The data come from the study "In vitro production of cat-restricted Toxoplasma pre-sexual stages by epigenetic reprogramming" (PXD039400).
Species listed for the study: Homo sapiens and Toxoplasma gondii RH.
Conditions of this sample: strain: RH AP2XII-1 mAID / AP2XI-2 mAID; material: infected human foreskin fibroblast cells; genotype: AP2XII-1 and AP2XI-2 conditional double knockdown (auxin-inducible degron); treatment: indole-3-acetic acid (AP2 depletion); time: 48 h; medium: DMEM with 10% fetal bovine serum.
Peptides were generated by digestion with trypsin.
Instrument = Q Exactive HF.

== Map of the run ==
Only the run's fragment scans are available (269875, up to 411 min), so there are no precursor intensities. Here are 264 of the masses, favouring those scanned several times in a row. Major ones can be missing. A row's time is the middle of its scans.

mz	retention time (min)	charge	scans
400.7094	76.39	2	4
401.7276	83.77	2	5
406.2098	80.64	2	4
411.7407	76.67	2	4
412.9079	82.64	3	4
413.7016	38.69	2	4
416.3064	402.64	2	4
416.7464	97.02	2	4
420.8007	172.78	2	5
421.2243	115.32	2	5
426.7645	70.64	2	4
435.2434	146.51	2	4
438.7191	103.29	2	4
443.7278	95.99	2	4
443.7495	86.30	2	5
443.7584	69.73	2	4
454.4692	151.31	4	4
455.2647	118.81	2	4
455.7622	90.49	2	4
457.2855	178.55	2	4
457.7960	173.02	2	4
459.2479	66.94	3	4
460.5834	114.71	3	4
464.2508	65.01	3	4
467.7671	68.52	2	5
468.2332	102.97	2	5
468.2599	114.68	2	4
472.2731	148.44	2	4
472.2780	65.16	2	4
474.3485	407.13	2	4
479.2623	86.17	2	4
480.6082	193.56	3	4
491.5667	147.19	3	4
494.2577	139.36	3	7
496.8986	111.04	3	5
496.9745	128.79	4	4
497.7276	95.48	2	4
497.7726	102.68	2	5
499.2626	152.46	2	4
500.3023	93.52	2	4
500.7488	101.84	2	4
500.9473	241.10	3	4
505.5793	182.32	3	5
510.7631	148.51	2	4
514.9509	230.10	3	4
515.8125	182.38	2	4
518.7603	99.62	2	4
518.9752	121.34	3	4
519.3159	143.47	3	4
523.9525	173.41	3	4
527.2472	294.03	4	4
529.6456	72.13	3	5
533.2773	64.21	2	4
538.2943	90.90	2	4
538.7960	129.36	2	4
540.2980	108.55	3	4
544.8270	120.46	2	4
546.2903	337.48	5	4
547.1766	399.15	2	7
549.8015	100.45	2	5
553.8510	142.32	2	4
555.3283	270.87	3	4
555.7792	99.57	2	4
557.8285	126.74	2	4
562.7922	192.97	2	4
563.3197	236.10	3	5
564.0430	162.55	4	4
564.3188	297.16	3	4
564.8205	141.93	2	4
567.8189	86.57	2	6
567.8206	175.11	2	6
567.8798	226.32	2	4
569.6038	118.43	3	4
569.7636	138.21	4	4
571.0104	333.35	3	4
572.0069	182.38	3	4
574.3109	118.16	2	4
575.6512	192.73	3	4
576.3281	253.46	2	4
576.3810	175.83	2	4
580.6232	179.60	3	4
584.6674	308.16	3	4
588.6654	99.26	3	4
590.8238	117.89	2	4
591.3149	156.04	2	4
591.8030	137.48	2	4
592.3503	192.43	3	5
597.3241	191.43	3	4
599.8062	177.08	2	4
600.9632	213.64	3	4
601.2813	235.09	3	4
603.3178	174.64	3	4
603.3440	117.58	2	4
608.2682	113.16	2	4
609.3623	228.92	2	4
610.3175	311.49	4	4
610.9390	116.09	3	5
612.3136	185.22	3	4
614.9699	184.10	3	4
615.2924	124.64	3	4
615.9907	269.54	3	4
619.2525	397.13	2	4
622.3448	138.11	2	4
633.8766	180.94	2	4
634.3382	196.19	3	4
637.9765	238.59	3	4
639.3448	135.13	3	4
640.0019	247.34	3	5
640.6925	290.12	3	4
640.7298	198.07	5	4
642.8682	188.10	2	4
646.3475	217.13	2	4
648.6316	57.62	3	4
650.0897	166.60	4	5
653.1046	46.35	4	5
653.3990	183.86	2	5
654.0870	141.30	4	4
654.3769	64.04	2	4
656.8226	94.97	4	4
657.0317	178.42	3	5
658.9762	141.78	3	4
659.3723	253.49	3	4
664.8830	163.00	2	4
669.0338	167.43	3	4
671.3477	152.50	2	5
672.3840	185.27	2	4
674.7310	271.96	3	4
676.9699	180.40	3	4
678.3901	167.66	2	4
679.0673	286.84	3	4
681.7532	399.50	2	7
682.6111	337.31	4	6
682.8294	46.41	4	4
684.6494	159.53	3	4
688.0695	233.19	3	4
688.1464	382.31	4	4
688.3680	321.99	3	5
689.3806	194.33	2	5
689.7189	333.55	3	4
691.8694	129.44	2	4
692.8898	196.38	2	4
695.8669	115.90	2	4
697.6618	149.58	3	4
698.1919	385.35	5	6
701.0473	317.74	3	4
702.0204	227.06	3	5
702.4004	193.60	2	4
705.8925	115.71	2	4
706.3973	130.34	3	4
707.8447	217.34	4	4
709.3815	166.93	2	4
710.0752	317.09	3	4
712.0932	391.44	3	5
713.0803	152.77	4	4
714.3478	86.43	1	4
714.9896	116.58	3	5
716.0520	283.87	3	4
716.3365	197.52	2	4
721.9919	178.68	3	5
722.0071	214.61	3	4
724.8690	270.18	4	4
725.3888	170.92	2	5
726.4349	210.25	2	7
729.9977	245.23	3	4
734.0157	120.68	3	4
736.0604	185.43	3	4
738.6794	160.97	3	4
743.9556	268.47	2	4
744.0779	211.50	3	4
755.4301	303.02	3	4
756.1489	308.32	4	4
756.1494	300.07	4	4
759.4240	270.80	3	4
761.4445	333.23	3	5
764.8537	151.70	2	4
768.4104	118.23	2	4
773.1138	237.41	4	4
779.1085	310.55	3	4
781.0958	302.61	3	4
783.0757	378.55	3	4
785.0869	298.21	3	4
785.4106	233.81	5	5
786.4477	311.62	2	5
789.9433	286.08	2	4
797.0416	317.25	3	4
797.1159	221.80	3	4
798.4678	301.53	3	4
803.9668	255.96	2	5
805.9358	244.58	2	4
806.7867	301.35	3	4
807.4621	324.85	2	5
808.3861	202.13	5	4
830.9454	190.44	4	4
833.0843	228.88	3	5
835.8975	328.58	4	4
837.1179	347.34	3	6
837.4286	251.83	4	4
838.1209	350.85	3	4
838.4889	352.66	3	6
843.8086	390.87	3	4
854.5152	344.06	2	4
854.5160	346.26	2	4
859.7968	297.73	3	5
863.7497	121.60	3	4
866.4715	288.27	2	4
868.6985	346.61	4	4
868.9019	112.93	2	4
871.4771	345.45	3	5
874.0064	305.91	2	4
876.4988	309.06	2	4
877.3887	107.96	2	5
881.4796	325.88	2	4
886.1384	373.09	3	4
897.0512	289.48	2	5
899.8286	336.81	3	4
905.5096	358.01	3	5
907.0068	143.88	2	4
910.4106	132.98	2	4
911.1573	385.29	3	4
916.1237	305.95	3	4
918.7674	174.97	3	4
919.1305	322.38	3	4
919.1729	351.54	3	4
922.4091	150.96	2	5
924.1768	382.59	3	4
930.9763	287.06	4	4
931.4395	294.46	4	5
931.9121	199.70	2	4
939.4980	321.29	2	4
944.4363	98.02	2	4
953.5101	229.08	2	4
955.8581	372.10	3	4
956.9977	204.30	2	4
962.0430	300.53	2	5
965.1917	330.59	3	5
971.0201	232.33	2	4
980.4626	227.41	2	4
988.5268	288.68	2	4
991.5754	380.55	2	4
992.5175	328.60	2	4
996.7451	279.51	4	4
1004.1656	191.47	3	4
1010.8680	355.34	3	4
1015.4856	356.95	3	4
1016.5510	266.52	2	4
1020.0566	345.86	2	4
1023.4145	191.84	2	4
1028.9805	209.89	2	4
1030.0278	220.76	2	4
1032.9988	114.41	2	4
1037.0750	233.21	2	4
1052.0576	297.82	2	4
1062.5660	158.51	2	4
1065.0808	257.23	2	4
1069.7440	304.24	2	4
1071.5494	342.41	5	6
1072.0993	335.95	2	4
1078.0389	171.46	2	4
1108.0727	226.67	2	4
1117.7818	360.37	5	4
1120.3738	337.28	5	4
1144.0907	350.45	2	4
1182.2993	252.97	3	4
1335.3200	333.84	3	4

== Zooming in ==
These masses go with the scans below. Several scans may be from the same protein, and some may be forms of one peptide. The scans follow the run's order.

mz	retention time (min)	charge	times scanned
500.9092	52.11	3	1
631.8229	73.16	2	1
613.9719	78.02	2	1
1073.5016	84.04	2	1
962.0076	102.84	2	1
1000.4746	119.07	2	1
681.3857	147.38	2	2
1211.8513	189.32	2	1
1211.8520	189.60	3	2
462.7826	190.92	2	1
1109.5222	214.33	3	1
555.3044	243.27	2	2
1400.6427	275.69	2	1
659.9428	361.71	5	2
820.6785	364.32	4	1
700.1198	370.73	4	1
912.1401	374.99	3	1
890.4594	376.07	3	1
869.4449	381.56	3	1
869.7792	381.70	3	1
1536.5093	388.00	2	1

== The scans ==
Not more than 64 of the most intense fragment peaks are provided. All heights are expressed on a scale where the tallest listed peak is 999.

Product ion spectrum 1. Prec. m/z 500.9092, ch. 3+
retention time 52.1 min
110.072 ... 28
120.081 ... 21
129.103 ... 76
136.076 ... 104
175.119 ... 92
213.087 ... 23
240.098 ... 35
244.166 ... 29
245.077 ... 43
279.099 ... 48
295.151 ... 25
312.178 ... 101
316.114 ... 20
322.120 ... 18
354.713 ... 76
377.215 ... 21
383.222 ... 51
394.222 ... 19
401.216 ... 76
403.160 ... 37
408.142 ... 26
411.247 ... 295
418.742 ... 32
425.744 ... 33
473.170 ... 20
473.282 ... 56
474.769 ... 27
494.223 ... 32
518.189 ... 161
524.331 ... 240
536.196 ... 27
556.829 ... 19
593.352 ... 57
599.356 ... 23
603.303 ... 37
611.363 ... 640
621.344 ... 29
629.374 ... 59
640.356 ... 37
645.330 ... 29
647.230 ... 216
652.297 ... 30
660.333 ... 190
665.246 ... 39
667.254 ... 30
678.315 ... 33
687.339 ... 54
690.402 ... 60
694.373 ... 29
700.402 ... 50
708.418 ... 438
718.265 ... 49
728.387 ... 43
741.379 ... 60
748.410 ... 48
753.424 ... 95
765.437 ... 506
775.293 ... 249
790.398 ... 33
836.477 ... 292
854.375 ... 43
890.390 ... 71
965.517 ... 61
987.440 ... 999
What each peak is:
175.119 → y1
312.178 → y2
411.247 → y3
524.331 → y4
611.363 → y5
708.418 → y6
354.713 → y6++
765.437 → y7
383.222 → y7++
836.477 → y8
418.742 → y8++
965.517 → y9
536.196 → b4
665.246 → b5
295.151 → y2-NH3
394.222 → y3-NH3
593.352 → y5-H2O
690.402 → y6-H2O
748.410 → y7-NH3
678.315 → y12-NH3++
240.098 → b2-H2O
403.160 → b3-H2O
518.189 → b4-H2O
647.230 → b5-H2O
718.265 → b6-H2O
775.293 → b7-H2O
245.077 → DE internal
279.099 → YD internal
316.114 → DEA internal
408.142 → EYD internal
110.072 → Imm-H
136.076 → Imm-Y
Proposed sequence: QEYDEAGPSIVHR (confident, 99%)
From: Actin, alpha cardiac muscle 1 (ACTC1, P68032, Homo sapiens) (or a close relative)

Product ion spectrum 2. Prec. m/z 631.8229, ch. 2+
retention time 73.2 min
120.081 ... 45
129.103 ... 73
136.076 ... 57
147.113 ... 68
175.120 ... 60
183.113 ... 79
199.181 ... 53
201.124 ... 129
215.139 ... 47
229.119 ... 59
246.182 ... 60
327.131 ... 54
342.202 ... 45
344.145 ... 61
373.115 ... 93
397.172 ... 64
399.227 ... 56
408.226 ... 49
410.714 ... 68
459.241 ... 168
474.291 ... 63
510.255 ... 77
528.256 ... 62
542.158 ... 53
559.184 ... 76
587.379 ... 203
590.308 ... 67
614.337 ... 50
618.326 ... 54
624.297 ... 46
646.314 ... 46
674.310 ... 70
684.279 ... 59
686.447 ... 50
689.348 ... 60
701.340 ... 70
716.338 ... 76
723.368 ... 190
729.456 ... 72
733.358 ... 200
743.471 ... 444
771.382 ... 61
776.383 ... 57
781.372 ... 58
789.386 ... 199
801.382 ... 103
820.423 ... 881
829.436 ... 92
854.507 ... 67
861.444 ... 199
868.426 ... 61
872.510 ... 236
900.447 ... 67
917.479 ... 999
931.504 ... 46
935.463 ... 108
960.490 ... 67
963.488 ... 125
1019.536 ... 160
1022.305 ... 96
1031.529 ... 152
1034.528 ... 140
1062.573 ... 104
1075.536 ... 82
What each peak is:
147.113 → y1
246.182 → y2
474.291 → y4
587.379 → y5
686.447 → y6
743.471 → y7
872.510 → y8
129.103 → y1-H2O
854.507 → y8-H2O
327.131 → b3-CH4SO
373.115 → b3-H2O
559.184 → b5-H2O
Proposed sequence: ENM(ox)EGVLEVVK (confident, 99%)
From: Putative eIF4-gamma/eIF5/eIF2b-epsilon carboxy-terminal domain protein (BN1205_100380, B9PJ24, Toxoplasma gondii)

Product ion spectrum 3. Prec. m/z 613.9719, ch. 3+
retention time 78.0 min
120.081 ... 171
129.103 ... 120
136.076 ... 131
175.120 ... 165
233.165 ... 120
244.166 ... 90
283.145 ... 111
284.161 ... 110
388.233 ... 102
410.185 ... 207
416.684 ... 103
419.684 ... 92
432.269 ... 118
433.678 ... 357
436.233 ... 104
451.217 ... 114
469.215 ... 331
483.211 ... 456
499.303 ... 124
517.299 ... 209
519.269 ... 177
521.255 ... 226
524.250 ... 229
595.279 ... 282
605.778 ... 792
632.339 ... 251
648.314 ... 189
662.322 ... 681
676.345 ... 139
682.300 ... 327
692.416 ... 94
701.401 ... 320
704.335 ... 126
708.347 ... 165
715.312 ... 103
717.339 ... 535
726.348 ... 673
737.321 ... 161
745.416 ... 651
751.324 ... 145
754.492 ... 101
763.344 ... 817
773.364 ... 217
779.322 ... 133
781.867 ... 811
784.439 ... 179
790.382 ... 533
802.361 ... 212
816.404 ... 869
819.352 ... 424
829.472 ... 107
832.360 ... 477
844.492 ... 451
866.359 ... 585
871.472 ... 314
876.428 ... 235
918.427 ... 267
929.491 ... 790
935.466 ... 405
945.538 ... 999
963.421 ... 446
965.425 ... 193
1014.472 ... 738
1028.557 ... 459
What each peak is:
175.120 → y1
432.269 → y3
676.345 → y5
524.250 → y9++
605.778 → y10++
662.322 → y11++
726.348 → y12++
790.382 → y13++
773.364 → y6-H2O
717.339 → y12-H2O++
781.867 → y13-NH3++
233.165 → a2
120.081 → Imm-F
136.076 → Imm-Y
Proposed sequence: LFQQIYANADEDTRR (confident, 99%)
From: SGS domain-containing protein (BN1205_024080, A0A0F7V259, Toxoplasma gondii)

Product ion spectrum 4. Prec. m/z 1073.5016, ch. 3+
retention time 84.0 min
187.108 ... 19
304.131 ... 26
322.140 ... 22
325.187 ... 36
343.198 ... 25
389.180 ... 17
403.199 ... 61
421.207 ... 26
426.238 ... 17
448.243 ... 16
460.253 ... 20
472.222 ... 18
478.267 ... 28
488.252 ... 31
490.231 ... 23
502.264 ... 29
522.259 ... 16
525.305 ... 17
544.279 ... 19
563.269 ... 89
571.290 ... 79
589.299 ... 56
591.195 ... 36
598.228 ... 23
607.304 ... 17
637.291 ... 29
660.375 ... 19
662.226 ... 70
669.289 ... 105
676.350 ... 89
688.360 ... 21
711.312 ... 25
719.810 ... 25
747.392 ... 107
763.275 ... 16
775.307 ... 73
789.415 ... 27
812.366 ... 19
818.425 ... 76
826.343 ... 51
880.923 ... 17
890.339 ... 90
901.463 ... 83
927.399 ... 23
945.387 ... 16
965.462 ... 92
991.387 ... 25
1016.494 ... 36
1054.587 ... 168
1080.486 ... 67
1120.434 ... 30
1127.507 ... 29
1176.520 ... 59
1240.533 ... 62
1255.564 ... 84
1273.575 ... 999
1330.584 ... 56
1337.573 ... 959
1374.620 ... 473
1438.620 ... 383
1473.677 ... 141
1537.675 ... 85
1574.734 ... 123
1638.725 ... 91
What each peak is: no ion series assigned
Proposed sequence: none found
Several fragments fit a peptide of similar m/z: SVVGYTVTPC(cam)DM(ox)AAIDETAK (2+, m/z 1072.50): b2 187.108, b4 343.198, y4 448.243, y5 563.269, b6 607.304, y6 676.350, y7 747.392, y8 818.425, y9 965.462, y10 1080.486, y12 1337.573, y13 1438.620, y15 1638.725

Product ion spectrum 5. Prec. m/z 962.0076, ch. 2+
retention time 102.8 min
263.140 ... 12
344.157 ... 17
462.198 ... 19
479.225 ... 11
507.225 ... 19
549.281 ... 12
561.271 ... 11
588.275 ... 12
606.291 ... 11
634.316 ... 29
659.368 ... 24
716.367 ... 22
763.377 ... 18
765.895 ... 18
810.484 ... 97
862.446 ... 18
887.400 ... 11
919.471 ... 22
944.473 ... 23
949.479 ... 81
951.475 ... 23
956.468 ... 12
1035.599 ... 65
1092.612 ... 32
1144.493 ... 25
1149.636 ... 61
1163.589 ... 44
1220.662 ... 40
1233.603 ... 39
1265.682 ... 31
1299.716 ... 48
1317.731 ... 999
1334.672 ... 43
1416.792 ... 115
What each peak is: no ion series assigned
Proposed sequence: no confident match

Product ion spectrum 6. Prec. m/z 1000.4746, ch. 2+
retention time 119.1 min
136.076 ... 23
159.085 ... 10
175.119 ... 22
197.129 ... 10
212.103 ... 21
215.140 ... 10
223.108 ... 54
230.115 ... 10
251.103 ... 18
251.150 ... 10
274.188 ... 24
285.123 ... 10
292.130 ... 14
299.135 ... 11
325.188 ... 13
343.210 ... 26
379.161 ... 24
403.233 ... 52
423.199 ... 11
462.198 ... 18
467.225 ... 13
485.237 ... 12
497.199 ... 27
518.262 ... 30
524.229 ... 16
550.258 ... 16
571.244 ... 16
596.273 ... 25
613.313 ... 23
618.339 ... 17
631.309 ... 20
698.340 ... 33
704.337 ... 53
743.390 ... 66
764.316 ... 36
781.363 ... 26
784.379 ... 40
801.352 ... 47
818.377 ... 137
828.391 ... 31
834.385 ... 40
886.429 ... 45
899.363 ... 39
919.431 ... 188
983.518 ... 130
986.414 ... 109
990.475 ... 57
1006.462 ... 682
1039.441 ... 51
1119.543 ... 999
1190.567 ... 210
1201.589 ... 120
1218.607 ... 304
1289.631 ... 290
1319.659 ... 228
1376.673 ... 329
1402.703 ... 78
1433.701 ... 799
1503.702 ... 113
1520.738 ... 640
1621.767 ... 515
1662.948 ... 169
What each peak is:
175.119 → y1
274.188 → y2
403.233 → y3
518.262 → y4
704.337 → y5
818.377 → y6
919.431 → y7
1006.462 → y8
1119.543 → y9
1218.607 → y10
1319.659 → y11
1376.673 → y12
1433.701 → y13
1520.738 → y14
1621.767 → y15
251.103 → b2
379.161 → b3
801.352 → y6-NH3
1201.589 → y10-NH3
1503.702 → y14-NH3
462.198 → b4-H2O
764.316 → b8-H2O
223.108 → a2
212.103 → QT-H2O internal
230.115 → QT internal
292.130 → YQ internal
136.076 → Imm-Y
Proposed sequence: SYQTSGGTVLSTNWDEVR (confident, 99%)
From: SGS domain-containing protein (BN1205_024080, A0A0F7V259, Toxoplasma gondii)

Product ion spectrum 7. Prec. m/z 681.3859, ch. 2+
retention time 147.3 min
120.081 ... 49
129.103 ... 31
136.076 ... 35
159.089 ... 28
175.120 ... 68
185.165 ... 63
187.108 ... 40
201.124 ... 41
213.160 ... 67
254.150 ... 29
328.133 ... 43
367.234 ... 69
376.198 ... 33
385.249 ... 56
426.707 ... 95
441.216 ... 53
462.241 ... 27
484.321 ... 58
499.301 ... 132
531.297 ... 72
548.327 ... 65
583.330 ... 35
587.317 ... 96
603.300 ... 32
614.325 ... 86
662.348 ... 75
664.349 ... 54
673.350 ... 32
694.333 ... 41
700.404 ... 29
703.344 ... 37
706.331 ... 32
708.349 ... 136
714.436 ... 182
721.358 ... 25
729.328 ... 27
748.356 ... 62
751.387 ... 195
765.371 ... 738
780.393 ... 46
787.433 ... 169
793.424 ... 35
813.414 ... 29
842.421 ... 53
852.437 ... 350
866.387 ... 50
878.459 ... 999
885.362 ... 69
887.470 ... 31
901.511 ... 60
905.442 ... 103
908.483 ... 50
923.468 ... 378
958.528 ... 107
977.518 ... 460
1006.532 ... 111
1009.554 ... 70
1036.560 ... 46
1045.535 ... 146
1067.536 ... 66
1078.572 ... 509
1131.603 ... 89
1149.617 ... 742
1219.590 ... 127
What each peak is:
175.120 → y1
548.327 → y4
708.349 → y5
765.371 → y6
878.459 → y7
977.518 → y8
1078.572 → y9
1149.617 → y10
213.160 → b2
385.249 → b4
484.321 → b5
531.297 → y4-NH3
748.356 → y6-NH3
1131.603 → y10-H2O
367.234 → b4-H2O
185.165 → a2
201.124 → TV internal
136.076 → Imm-Y
Proposed sequence: VLATVLGC(cam)PYLR (confident, 99%)
From: Actin, putative (BN1205_052080, B9QH71, Toxoplasma gondii)

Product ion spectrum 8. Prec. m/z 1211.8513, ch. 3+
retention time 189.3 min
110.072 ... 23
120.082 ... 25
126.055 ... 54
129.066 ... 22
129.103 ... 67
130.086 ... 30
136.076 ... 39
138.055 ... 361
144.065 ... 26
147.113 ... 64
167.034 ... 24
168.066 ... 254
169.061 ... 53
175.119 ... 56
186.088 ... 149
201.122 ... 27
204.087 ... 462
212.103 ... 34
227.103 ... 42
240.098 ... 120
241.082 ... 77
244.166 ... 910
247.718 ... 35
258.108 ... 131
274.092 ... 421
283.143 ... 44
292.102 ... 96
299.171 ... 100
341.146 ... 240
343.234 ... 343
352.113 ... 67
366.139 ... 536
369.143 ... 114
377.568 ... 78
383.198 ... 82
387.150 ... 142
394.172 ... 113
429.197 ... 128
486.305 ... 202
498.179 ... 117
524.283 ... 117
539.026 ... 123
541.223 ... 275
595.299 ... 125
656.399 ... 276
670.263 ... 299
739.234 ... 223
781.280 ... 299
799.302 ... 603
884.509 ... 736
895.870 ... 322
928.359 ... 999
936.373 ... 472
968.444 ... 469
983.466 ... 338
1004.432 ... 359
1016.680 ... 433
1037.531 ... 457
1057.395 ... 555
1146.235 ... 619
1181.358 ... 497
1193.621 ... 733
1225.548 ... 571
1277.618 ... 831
What each peak is:
147.113 → y1
244.166 → y2
343.234 → y3
656.399 → y6
884.509 → y8
1277.618 → y11
186.088 → b2
299.171 → b3
524.283 → b6
129.103 → y1-H2O
130.086 → y1-NH3
169.061 → b2-NH3
258.108 → ADA internal
341.146 → PGAD internal
369.143 → EEQ-H2O internal
387.150 → EEQ internal
429.197 → DIEA internal
541.223 → PGADAE internal
136.076 → Imm-Y
Proposed sequence: GQLPGADAEEEEEEEQEEQDNDDYDIEALVPK (probable, 90%)
From: Putative eIF4-gamma/eIF5/eIF2b-epsilon carboxy-terminal domain protein (BN1205_100380, B9PJ24, Toxoplasma gondii)

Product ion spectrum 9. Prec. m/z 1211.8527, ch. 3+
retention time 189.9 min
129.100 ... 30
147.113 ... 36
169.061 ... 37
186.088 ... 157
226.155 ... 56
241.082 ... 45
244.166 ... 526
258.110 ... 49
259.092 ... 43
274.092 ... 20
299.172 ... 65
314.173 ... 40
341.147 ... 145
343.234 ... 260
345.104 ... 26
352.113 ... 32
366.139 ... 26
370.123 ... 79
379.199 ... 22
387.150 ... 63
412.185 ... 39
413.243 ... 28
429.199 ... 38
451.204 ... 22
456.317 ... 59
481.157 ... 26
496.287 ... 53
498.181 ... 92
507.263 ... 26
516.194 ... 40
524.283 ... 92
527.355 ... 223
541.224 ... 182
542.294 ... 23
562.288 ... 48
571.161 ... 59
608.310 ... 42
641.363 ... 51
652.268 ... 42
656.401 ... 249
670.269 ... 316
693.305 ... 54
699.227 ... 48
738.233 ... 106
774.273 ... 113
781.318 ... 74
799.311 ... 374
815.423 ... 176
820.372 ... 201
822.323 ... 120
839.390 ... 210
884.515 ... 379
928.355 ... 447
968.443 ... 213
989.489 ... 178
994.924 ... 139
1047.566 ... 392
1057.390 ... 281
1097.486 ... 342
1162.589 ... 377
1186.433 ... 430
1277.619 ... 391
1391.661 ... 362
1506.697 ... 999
Same precursor as scan 8. Recurring here: that scan's b3, b6, y1, y2, y3, y6, y8 and y11.
What each peak is:
147.113 → y1
244.166 → y2
343.234 → y3
456.317 → y4
527.355 → y5
656.401 → y6
884.515 → y8
1047.566 → y9
1162.589 → y10
1277.619 → y11
1391.661 → y12
1506.697 → y13
186.088 → b2
299.172 → b3
524.283 → b6
839.390 → b9
968.443 → b10
1097.486 → b11
226.155 → y2-H2O
169.061 → b2-NH3
379.199 → b4-NH3
507.263 → b6-NH3
496.287 → a6
241.082 → EE-H2O internal
258.110 → EQ internal
259.092 → EE internal
314.173 → IEA internal
341.147 → PGAD internal
345.104 → DND internal
387.150 → EEQ internal
412.185 → PGADA internal
413.243 → EALV internal
429.199 → DIEA internal
516.194 → EEEQ internal
541.224 → PGADAE internal
Proposed sequence: GQLPGADAEEEEEEEQEEQDNDDYDIEALVPK (confident, 99%)
From: Putative eIF4-gamma/eIF5/eIF2b-epsilon carboxy-terminal domain protein (BN1205_100380, B9PJ24, Toxoplasma gondii)

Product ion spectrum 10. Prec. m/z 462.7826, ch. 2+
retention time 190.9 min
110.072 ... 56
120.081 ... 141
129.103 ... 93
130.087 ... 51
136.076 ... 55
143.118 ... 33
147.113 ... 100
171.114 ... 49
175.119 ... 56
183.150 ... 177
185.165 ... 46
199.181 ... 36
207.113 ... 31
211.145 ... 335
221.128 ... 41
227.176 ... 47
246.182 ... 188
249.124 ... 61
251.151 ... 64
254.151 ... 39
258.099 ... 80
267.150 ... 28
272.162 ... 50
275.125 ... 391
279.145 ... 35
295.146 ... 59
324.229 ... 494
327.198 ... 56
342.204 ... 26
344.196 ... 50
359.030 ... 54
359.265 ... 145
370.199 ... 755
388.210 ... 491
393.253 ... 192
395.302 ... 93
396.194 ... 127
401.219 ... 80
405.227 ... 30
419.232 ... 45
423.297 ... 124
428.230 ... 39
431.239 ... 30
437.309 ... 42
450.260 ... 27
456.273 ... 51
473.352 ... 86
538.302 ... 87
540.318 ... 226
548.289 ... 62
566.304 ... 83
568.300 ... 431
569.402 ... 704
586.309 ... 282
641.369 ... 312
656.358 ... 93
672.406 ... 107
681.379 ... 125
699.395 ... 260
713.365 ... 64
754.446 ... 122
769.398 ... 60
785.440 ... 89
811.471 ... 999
What each peak is:
147.113 → y1
246.182 → y2
393.253 → y3
540.318 → y4
641.369 → y5
754.446 → y6
811.471 → y7
171.114 → b2
129.103 → y1-H2O
130.087 → y1-NH3
143.118 → a2
254.151 → GLT-H2O internal
272.162 → GLT internal
396.194 → TFF internal
419.232 → GLTF internal
120.081 → Imm-F
Proposed sequence: LGLTFFVK (confident, 99%)
From: SGS domain-containing protein (BN1205_024080, A0A0F7V259, Toxoplasma gondii)

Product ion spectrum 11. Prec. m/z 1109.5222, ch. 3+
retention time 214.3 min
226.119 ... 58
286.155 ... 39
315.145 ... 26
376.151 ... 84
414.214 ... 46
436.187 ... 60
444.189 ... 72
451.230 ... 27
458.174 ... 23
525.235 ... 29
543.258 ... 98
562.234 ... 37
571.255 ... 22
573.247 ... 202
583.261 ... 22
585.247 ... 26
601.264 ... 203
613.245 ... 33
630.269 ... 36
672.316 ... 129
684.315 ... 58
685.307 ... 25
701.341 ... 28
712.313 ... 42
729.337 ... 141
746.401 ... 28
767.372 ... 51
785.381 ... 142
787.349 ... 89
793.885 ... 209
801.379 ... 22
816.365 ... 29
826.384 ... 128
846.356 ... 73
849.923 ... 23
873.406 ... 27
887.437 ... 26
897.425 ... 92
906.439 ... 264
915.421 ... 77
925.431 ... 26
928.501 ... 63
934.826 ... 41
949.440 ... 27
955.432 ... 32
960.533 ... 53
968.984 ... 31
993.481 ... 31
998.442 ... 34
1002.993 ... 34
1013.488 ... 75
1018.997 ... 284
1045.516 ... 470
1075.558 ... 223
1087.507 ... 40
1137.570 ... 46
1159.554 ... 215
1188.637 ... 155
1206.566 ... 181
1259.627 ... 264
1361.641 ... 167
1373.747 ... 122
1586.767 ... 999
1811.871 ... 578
What each peak is:
436.187 → y3
573.247 → y4
672.316 → y5
1045.516 → y8
1159.554 → y9
1361.641 → y11
1586.767 → y13
793.885 → y13++
1811.871 → y15
906.439 → y15++
1018.997 → y17++
1206.566 → y20++
286.155 → b2
414.214 → b3
543.258 → b4
729.337 → b5
915.421 → b6
785.381 → y13-NH3++
712.313 → b5-NH3
701.341 → a5
226.119 → PQ internal
315.145 → WQ internal
376.151 → PYD internal
444.189 → WQE internal
451.230 → PQPQ internal
562.234 → WPYD internal
601.264 → PYDPQ internal
630.269 → WQEW internal
Proposed sequence: VWQEWWPYDPQPQPQTTNPYLVHC(cam)EK (confident, 99%)
From: Zinc finger CDGSH-type domain-containing protein (BN1205_057290, B9PWU0, Toxoplasma gondii)

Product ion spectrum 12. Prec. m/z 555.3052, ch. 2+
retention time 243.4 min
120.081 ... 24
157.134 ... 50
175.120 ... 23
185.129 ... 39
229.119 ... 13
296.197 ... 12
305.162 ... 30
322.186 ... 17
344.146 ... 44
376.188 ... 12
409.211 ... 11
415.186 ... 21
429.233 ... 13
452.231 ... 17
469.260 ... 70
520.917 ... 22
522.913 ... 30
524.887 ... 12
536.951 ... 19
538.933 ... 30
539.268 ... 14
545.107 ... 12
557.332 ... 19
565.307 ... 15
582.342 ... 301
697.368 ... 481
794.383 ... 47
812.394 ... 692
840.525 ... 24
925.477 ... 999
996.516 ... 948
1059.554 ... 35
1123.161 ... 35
What each peak is:
175.120 → y1
322.186 → y2
469.260 → y3
582.342 → y4
697.368 → y5
812.394 → y6
925.477 → y7
996.516 → y8
185.129 → b2
305.162 → y2-NH3
452.231 → y3-NH3
794.383 → y6-H2O
157.134 → a2
229.119 → LD internal
344.146 → LDD internal
376.188 → DLF internal
415.186 → ALDD internal
120.081 → Imm-F
Proposed sequence: IALDDLFFR (confident, 99%)
From: Actin, putative (BN1205_052080, B9QH71, Toxoplasma gondii)

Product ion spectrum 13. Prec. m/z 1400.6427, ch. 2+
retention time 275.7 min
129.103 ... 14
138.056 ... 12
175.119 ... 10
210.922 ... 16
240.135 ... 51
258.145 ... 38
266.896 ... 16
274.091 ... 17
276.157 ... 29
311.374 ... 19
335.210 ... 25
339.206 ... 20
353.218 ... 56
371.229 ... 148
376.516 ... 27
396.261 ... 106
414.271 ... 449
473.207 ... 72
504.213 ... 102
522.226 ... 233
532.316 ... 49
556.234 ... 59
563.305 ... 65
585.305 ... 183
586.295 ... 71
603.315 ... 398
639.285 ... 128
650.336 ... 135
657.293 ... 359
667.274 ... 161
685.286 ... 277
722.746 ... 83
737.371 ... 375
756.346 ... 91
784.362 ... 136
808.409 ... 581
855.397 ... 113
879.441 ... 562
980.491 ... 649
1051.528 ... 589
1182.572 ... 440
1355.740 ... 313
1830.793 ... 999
What each peak is:
276.157 → y2
563.305 → y5
650.336 → y6
737.371 → y7
808.409 → y8
879.441 → y9
980.491 → y10
1051.528 → y11
258.145 → b2
371.229 → b3
522.226 → b4
685.286 → b5
784.362 → b6
855.397 → b7
129.103 → y1-H2O
240.135 → b2-H2O
353.218 → b3-H2O
504.213 → b4-H2O
667.274 → b5-H2O
657.293 → a5
Proposed sequence: EKLC(triox)YVALDFENEM(ox)ATAASSSSLEK (probable, 90%)
From: Actin, alpha cardiac muscle 1 (ACTC1, P68032, Homo sapiens) (or a close relative)

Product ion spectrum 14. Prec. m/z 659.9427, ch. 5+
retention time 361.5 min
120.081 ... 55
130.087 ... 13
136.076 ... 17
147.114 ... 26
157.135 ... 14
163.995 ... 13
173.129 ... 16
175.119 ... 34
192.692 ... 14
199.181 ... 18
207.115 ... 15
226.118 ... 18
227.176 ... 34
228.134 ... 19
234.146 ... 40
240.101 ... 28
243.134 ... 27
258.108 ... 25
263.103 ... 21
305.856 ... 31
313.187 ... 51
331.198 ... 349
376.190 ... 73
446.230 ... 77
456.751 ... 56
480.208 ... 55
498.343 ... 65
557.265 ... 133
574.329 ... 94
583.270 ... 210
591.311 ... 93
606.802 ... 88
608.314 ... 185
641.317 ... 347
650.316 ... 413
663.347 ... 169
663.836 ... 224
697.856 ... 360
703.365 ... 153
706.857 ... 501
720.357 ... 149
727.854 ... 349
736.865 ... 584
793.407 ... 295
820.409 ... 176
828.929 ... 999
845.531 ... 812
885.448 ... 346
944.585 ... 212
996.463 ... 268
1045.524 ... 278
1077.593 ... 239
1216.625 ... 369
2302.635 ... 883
What each peak is:
147.114 → y1
234.146 → y2
331.198 → y3
446.230 → y4
574.329 → y5
703.365 → y6
1045.524 → y9
608.314 → y11++
736.865 → y13++
793.407 → y14++
828.929 → y15++
557.265 → b9++
606.802 → b10++
650.316 → b11++
706.857 → b12++
130.087 → y1-NH3
313.187 → y3-H2O
456.751 → y8-H2O++
663.347 → y12-H2O++
663.836 → y12-NH3++
727.854 → y13-H2O++
641.317 → b11-H2O++
697.856 → b12-H2O++
228.134 → VQ internal
240.101 → EQ-H2O internal
243.134 → EI internal
258.108 → EQ internal
Proposed sequence: M(ox)LTHKEDEIVSLVQALEQGLDQVEKDPSK (confident, 99%)
From: Putative eIF4-gamma/eIF5/eIF2b-epsilon carboxy-terminal domain protein (BN1205_100380, B9PJ24, Toxoplasma gondii)

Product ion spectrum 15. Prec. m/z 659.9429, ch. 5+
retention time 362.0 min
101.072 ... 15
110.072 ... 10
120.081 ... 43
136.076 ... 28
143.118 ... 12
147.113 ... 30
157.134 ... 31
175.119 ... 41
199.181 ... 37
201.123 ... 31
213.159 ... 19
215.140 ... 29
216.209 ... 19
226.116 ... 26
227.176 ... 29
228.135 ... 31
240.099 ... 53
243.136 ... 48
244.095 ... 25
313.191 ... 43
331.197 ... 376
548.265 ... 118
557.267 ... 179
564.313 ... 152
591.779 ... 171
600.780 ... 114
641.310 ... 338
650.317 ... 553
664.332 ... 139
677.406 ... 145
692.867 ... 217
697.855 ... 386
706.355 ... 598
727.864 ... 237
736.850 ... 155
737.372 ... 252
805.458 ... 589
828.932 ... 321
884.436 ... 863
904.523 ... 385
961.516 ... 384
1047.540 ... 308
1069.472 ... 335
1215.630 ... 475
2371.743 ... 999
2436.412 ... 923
Same precursor as scan 14. Shared peaks include that scan's b9++, b11++, y1, y3 and y15++.
What each peak is:
147.113 → y1
331.197 → y3
1215.630 → y11
828.932 → y15++
557.267 → b9++
650.317 → b11++
313.191 → y3-H2O
727.864 → y13-H2O++
884.436 → y16-NH3++
548.265 → b9-H2O++
641.310 → b11-H2O++
697.855 → b12-H2O++
101.072 → Imm-Q
110.072 → Imm-H
Proposed sequence: M(ox)LTHKEDEIVSLVQALEQGLDQVEKDPSK (possible, 60%) or something else (possible, 40%)
From: Putative eIF4-gamma/eIF5/eIF2b-epsilon carboxy-terminal domain protein (BN1205_100380, B9PJ24, Toxoplasma gondii), if the peptide is right

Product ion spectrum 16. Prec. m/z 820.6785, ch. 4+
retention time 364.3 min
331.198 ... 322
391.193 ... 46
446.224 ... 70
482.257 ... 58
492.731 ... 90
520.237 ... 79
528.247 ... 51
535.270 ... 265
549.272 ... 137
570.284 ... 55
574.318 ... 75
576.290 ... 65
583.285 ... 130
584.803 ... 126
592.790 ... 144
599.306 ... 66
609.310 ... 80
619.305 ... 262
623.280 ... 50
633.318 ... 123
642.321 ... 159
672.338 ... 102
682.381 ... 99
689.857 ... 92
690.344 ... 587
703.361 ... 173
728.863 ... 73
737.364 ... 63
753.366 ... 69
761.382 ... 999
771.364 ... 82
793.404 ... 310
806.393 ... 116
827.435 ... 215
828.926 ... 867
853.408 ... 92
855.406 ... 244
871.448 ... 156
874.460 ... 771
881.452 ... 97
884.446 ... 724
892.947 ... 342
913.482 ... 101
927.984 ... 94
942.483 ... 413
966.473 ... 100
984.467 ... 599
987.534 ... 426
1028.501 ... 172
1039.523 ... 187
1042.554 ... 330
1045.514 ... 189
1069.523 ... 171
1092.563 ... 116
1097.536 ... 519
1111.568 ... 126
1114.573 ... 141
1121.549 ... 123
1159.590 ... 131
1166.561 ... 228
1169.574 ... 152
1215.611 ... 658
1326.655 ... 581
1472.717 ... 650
Compared with scan 14, this peptide measures about 15.99 Da lighter. The peaks in common include that scan's y3, y4, y5, y6, y9, y14++ and y15++. Moved by the same mass, divided by the ion's charge: scan 14's b9++ to 549.272, b11++ to 642.321.
What each peak is:
331.198 → y3
446.224 → y4
574.318 → y5
703.361 → y6
1045.514 → y9
1215.611 → y11
672.338 → y12++
1472.717 → y13
793.404 → y14++
828.926 → y15++
892.947 → y16++
942.483 → y17++
1042.554 → y19++
855.406 → b7
492.731 → b8++
1097.536 → b9
549.272 → b9++
642.321 → b11++
1028.501 → y9-NH3
599.306 → y11-H2O++
1326.655 → y12-NH3
884.446 → y16-NH3++
633.318 → b11-H2O++
689.857 → b12-H2O++
690.344 → b12-NH3++
Proposed sequence: MLTHKEDEIVSLVQALEQGLDQVEKDPSK (confident, 99%)
From: Putative eIF4-gamma/eIF5/eIF2b-epsilon carboxy-terminal domain protein (BN1205_100380, B9PJ24, Toxoplasma gondii)
Likely interfering peptide: LAVPAETPAGFDFSAILAAVESER (3+, m/z 821.09): y3 391.193, y4 520.237, y5 619.305, b7 682.381, y7 761.382, y8 874.460

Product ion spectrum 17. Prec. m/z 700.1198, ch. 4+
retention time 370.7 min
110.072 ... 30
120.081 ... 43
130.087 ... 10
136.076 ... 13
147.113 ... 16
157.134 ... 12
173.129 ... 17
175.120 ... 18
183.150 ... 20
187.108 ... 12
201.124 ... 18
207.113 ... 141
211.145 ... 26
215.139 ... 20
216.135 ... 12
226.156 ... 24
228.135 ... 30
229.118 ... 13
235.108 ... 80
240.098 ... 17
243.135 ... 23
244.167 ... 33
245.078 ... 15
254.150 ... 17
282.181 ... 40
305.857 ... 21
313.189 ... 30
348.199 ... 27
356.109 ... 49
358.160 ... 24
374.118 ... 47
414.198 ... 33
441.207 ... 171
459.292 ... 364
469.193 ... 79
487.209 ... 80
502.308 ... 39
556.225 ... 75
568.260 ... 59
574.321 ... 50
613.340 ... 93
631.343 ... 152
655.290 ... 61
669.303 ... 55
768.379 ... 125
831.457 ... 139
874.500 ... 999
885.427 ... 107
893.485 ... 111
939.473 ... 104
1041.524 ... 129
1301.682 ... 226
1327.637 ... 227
What each peak is:
147.113 → y1
459.292 → y4
574.321 → y5
831.457 → y7
245.078 → b2
374.118 → b3
487.209 → b4
130.087 → y1-NH3
356.109 → b3-H2O
469.193 → b4-H2O
568.260 → b5-H2O
655.290 → b6-H2O
768.379 → b7-H2O
313.189 → QAL internal
358.160 → DEI internal
414.198 → QGLD internal
Proposed sequence: EDEIVSLVQALEQGLDQVEKDPSKK (probable, 90%)
From: Putative eIF4-gamma/eIF5/eIF2b-epsilon carboxy-terminal domain protein (BN1205_100380, B9PJ24, Toxoplasma gondii)

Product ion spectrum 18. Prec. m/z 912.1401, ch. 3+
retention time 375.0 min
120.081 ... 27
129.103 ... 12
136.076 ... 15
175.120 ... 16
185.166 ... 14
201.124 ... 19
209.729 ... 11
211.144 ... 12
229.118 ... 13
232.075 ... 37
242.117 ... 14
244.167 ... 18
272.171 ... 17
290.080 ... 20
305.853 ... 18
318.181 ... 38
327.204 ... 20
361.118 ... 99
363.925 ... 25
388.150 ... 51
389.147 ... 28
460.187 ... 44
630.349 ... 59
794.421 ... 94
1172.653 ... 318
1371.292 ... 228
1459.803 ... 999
What each peak is:
1459.803 → y13
232.075 → b2
361.118 → b3
460.187 → b4
129.103 → y1-H2O
201.124 → IS internal
229.118 → EV internal
290.080 → C(cam)E internal
318.181 → LFG internal
389.147 → C(cam)EV internal
120.081 → Imm-F
Proposed sequence: AC(cam)EVLFGAADGAISSIQEAIVESIRK (possible, 60%) or something else (possible, 40%)
From: Actin, putative (BN1205_052080, B9QH71, Toxoplasma gondii), if the peptide is right

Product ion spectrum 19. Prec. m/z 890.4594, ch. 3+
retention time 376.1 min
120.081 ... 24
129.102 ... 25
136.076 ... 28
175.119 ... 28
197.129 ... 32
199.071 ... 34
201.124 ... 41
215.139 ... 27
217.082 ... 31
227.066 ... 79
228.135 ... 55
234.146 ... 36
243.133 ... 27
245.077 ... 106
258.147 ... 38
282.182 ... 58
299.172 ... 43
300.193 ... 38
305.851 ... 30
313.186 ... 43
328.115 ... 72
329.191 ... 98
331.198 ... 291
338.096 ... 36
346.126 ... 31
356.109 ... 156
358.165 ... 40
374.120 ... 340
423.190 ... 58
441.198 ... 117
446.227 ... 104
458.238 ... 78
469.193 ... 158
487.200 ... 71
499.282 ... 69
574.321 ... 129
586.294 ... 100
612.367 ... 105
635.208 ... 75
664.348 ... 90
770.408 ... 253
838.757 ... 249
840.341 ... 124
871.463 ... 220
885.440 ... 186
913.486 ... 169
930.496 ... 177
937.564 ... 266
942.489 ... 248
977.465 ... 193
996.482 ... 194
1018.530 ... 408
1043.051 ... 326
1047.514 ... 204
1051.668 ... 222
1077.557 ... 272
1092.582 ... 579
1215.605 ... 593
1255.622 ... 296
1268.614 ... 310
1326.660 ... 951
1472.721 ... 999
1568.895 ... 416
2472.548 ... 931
Relative to scan 17, the neutral mass is about 128.09 Da lighter. Shared peaks include that scan's b2, b3 and b4. Shifted by that mass: scan 17's y4 to 331.198 (y3 here), y5 to 446.227 (y4 here).
What each peak is:
234.146 → y2
331.198 → y3
446.227 → y4
574.321 → y5
930.496 → y8
1215.605 → y11
1472.721 → y13
942.489 → y17++
245.077 → b2
374.120 → b3
487.200 → b4
885.440 → b8
1326.660 → b12
129.102 → y1-H2O
313.186 → y3-H2O
227.066 → b2-H2O
356.109 → b3-H2O
469.193 → b4-H2O
996.482 → b9-NH3
217.082 → a2
346.126 → a3
201.124 → SL internal
215.139 → EI-CO internal
228.135 → VQ internal
243.133 → EI internal
258.147 → EK internal
282.182 → IVS-H2O internal
299.172 → VQA internal
300.193 → IVS internal
Proposed sequence: EDEIVSLVQALEQGLDQVEKDPSK (confident, 99%)
From: Putative eIF4-gamma/eIF5/eIF2b-epsilon carboxy-terminal domain protein (BN1205_100380, B9PJ24, Toxoplasma gondii)

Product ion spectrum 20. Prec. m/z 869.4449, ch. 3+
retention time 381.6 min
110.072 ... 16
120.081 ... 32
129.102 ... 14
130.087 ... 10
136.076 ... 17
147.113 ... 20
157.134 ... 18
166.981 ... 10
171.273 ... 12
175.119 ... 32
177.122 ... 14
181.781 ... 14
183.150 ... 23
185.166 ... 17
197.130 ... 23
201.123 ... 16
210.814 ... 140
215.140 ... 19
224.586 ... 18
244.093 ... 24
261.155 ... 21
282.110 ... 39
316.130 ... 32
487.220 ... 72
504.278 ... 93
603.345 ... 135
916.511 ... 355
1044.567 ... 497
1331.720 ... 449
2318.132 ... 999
What each peak is:
175.119 → y1
504.278 → y4
603.345 → y5
916.511 → y8
1044.567 → y9
1331.720 → y12
201.123 → IS internal
244.093 → ADG internal
120.081 → Imm-F
Proposed sequence: AC(cam)EVLFGAADGAISSIQEAIVESIR (probable, 90%)
From: Actin, putative (BN1205_052080, B9QH71, Toxoplasma gondii)

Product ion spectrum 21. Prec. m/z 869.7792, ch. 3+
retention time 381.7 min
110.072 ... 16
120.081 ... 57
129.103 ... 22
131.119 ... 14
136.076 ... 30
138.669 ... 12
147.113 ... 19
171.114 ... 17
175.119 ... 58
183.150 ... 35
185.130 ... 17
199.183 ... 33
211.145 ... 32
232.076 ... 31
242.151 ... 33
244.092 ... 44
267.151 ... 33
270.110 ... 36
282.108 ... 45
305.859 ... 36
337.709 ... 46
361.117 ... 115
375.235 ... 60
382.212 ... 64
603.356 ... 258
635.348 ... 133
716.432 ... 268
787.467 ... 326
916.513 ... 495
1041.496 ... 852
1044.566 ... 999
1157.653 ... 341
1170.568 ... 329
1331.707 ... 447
What each peak is:
175.119 → y1
375.235 → y3
716.432 → y6
787.467 → y7
916.513 → y8
1044.566 → y9
1157.653 → y10
1331.707 → y12
232.076 → b2
361.117 → b3
185.130 → AI internal
242.151 → IQ internal
244.092 → ADG internal
120.081 → Imm-F
Proposed sequence: AC(cam)EVLFGAADGAISSIQEAIVESIR isolated at M+1 (probable, 90%)
From: Actin, putative (BN1205_052080, B9QH71, Toxoplasma gondii)

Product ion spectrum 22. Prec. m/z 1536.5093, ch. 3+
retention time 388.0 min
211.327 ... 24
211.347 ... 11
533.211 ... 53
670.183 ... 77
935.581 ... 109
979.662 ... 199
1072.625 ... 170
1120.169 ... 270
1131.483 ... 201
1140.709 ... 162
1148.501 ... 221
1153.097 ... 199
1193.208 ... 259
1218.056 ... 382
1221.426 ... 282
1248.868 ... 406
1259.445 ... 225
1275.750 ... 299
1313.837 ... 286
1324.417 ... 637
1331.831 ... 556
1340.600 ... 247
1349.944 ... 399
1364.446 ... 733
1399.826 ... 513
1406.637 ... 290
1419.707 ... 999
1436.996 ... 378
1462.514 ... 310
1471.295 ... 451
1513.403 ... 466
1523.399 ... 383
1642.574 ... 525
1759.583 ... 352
What each peak is: no ion series assigned
Proposed sequence: unassigned

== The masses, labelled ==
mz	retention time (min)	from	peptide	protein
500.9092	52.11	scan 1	QEYDEAGPSIVHR	ACTC1 (or a close relative)
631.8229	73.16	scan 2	ENM(ox)EGVLEVVK	Putative eIF4-gamma/eIF5/eIF2b-epsilon carboxy-terminal domain protein (B9PJ24)
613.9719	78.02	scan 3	LFQQIYANADEDTRR	SGS domain-containing protein (A0A0F7V259)
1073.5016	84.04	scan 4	unknown	-
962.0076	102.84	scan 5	unknown	-
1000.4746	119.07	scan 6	SYQTSGGTVLSTNWDEVR	SGS domain-containing protein (A0A0F7V259)
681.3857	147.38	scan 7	VLATVLGC(cam)PYLR	Actin, putative (B9QH71)
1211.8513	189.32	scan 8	GQLPGADAEEEEEEEQEEQDNDDYDIEALVPK	Putative eIF4-gamma/eIF5/eIF2b-epsilon carboxy-terminal domain protein (B9PJ24)
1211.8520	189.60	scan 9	GQLPGADAEEEEEEEQEEQDNDDYDIEALVPK	Putative eIF4-gamma/eIF5/eIF2b-epsilon carboxy-terminal domain protein (B9PJ24)
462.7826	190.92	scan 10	LGLTFFVK	SGS domain-containing protein (A0A0F7V259)
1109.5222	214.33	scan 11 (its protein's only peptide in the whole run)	VWQEWWPYDPQPQPQTTNPYLVHC(cam)EK	Zinc finger CDGSH-type domain-containing protein (B9PWU0) (rests on one peptide)
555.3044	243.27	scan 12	IALDDLFFR	Actin, putative (B9QH71)
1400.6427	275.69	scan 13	EKLC(triox)YVALDFENEM(ox)ATAASSSSLEK	ACTC1 (or a close relative)
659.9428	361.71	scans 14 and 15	M(ox)LTHKEDEIVSLVQALEQGLDQVEKDPSK	Putative eIF4-gamma/eIF5/eIF2b-epsilon carboxy-terminal domain protein (B9PJ24)
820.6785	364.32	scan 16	MLTHKEDEIVSLVQALEQGLDQVEKDPSK	Putative eIF4-gamma/eIF5/eIF2b-epsilon carboxy-terminal domain protein (B9PJ24)
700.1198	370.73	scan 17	EDEIVSLVQALEQGLDQVEKDPSKK	Putative eIF4-gamma/eIF5/eIF2b-epsilon carboxy-terminal domain protein (B9PJ24)
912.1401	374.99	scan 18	AC(cam)EVLFGAADGAISSIQEAIVESIRK (uncertain)	Actin, putative (B9QH71), if the peptide is right
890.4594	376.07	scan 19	EDEIVSLVQALEQGLDQVEKDPSK	Putative eIF4-gamma/eIF5/eIF2b-epsilon carboxy-terminal domain protein (B9PJ24)
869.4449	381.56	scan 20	AC(cam)EVLFGAADGAISSIQEAIVESIR	Actin, putative (B9QH71)
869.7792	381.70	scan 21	AC(cam)EVLFGAADGAISSIQEAIVESIR isolated at M+1	Actin, putative (B9QH71)
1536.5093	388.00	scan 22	unknown	-

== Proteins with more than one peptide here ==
- Scans 1 and 13: 2 peptides of Actin, alpha cardiac muscle 1 (ACTC1, P68032, Homo sapiens). These scans cover residues 216-240 and 362-374 of its 377 residues. Each could also come from a close relative.
- Scans 2, 8, 9, 14, 16, 17 and 19: 5 peptides of Putative eIF4-gamma/eIF5/eIF2b-epsilon carboxy-terminal domain protein (BN1205_100380, B9PJ24, Toxoplasma gondii). These scans cover residues 569-598, 635-645 and 738-769 of its 780 residues. Scan 15 may belong here too.
- Scans 3, 6 and 10: 3 peptides of SGS domain-containing protein (BN1205_024080, A0A0F7V259, Toxoplasma gondii). These scans cover residues 38-45, 211-225 and 230-247 of its 269 residues.
- Scans 7, 12, 20 and 21: 3 peptides of Actin, putative (BN1205_052080, B9QH71, Toxoplasma gondii). These scans cover residues 116-124, 194-205 and 321-345 of its 473 residues. Scan 18 may belong here too.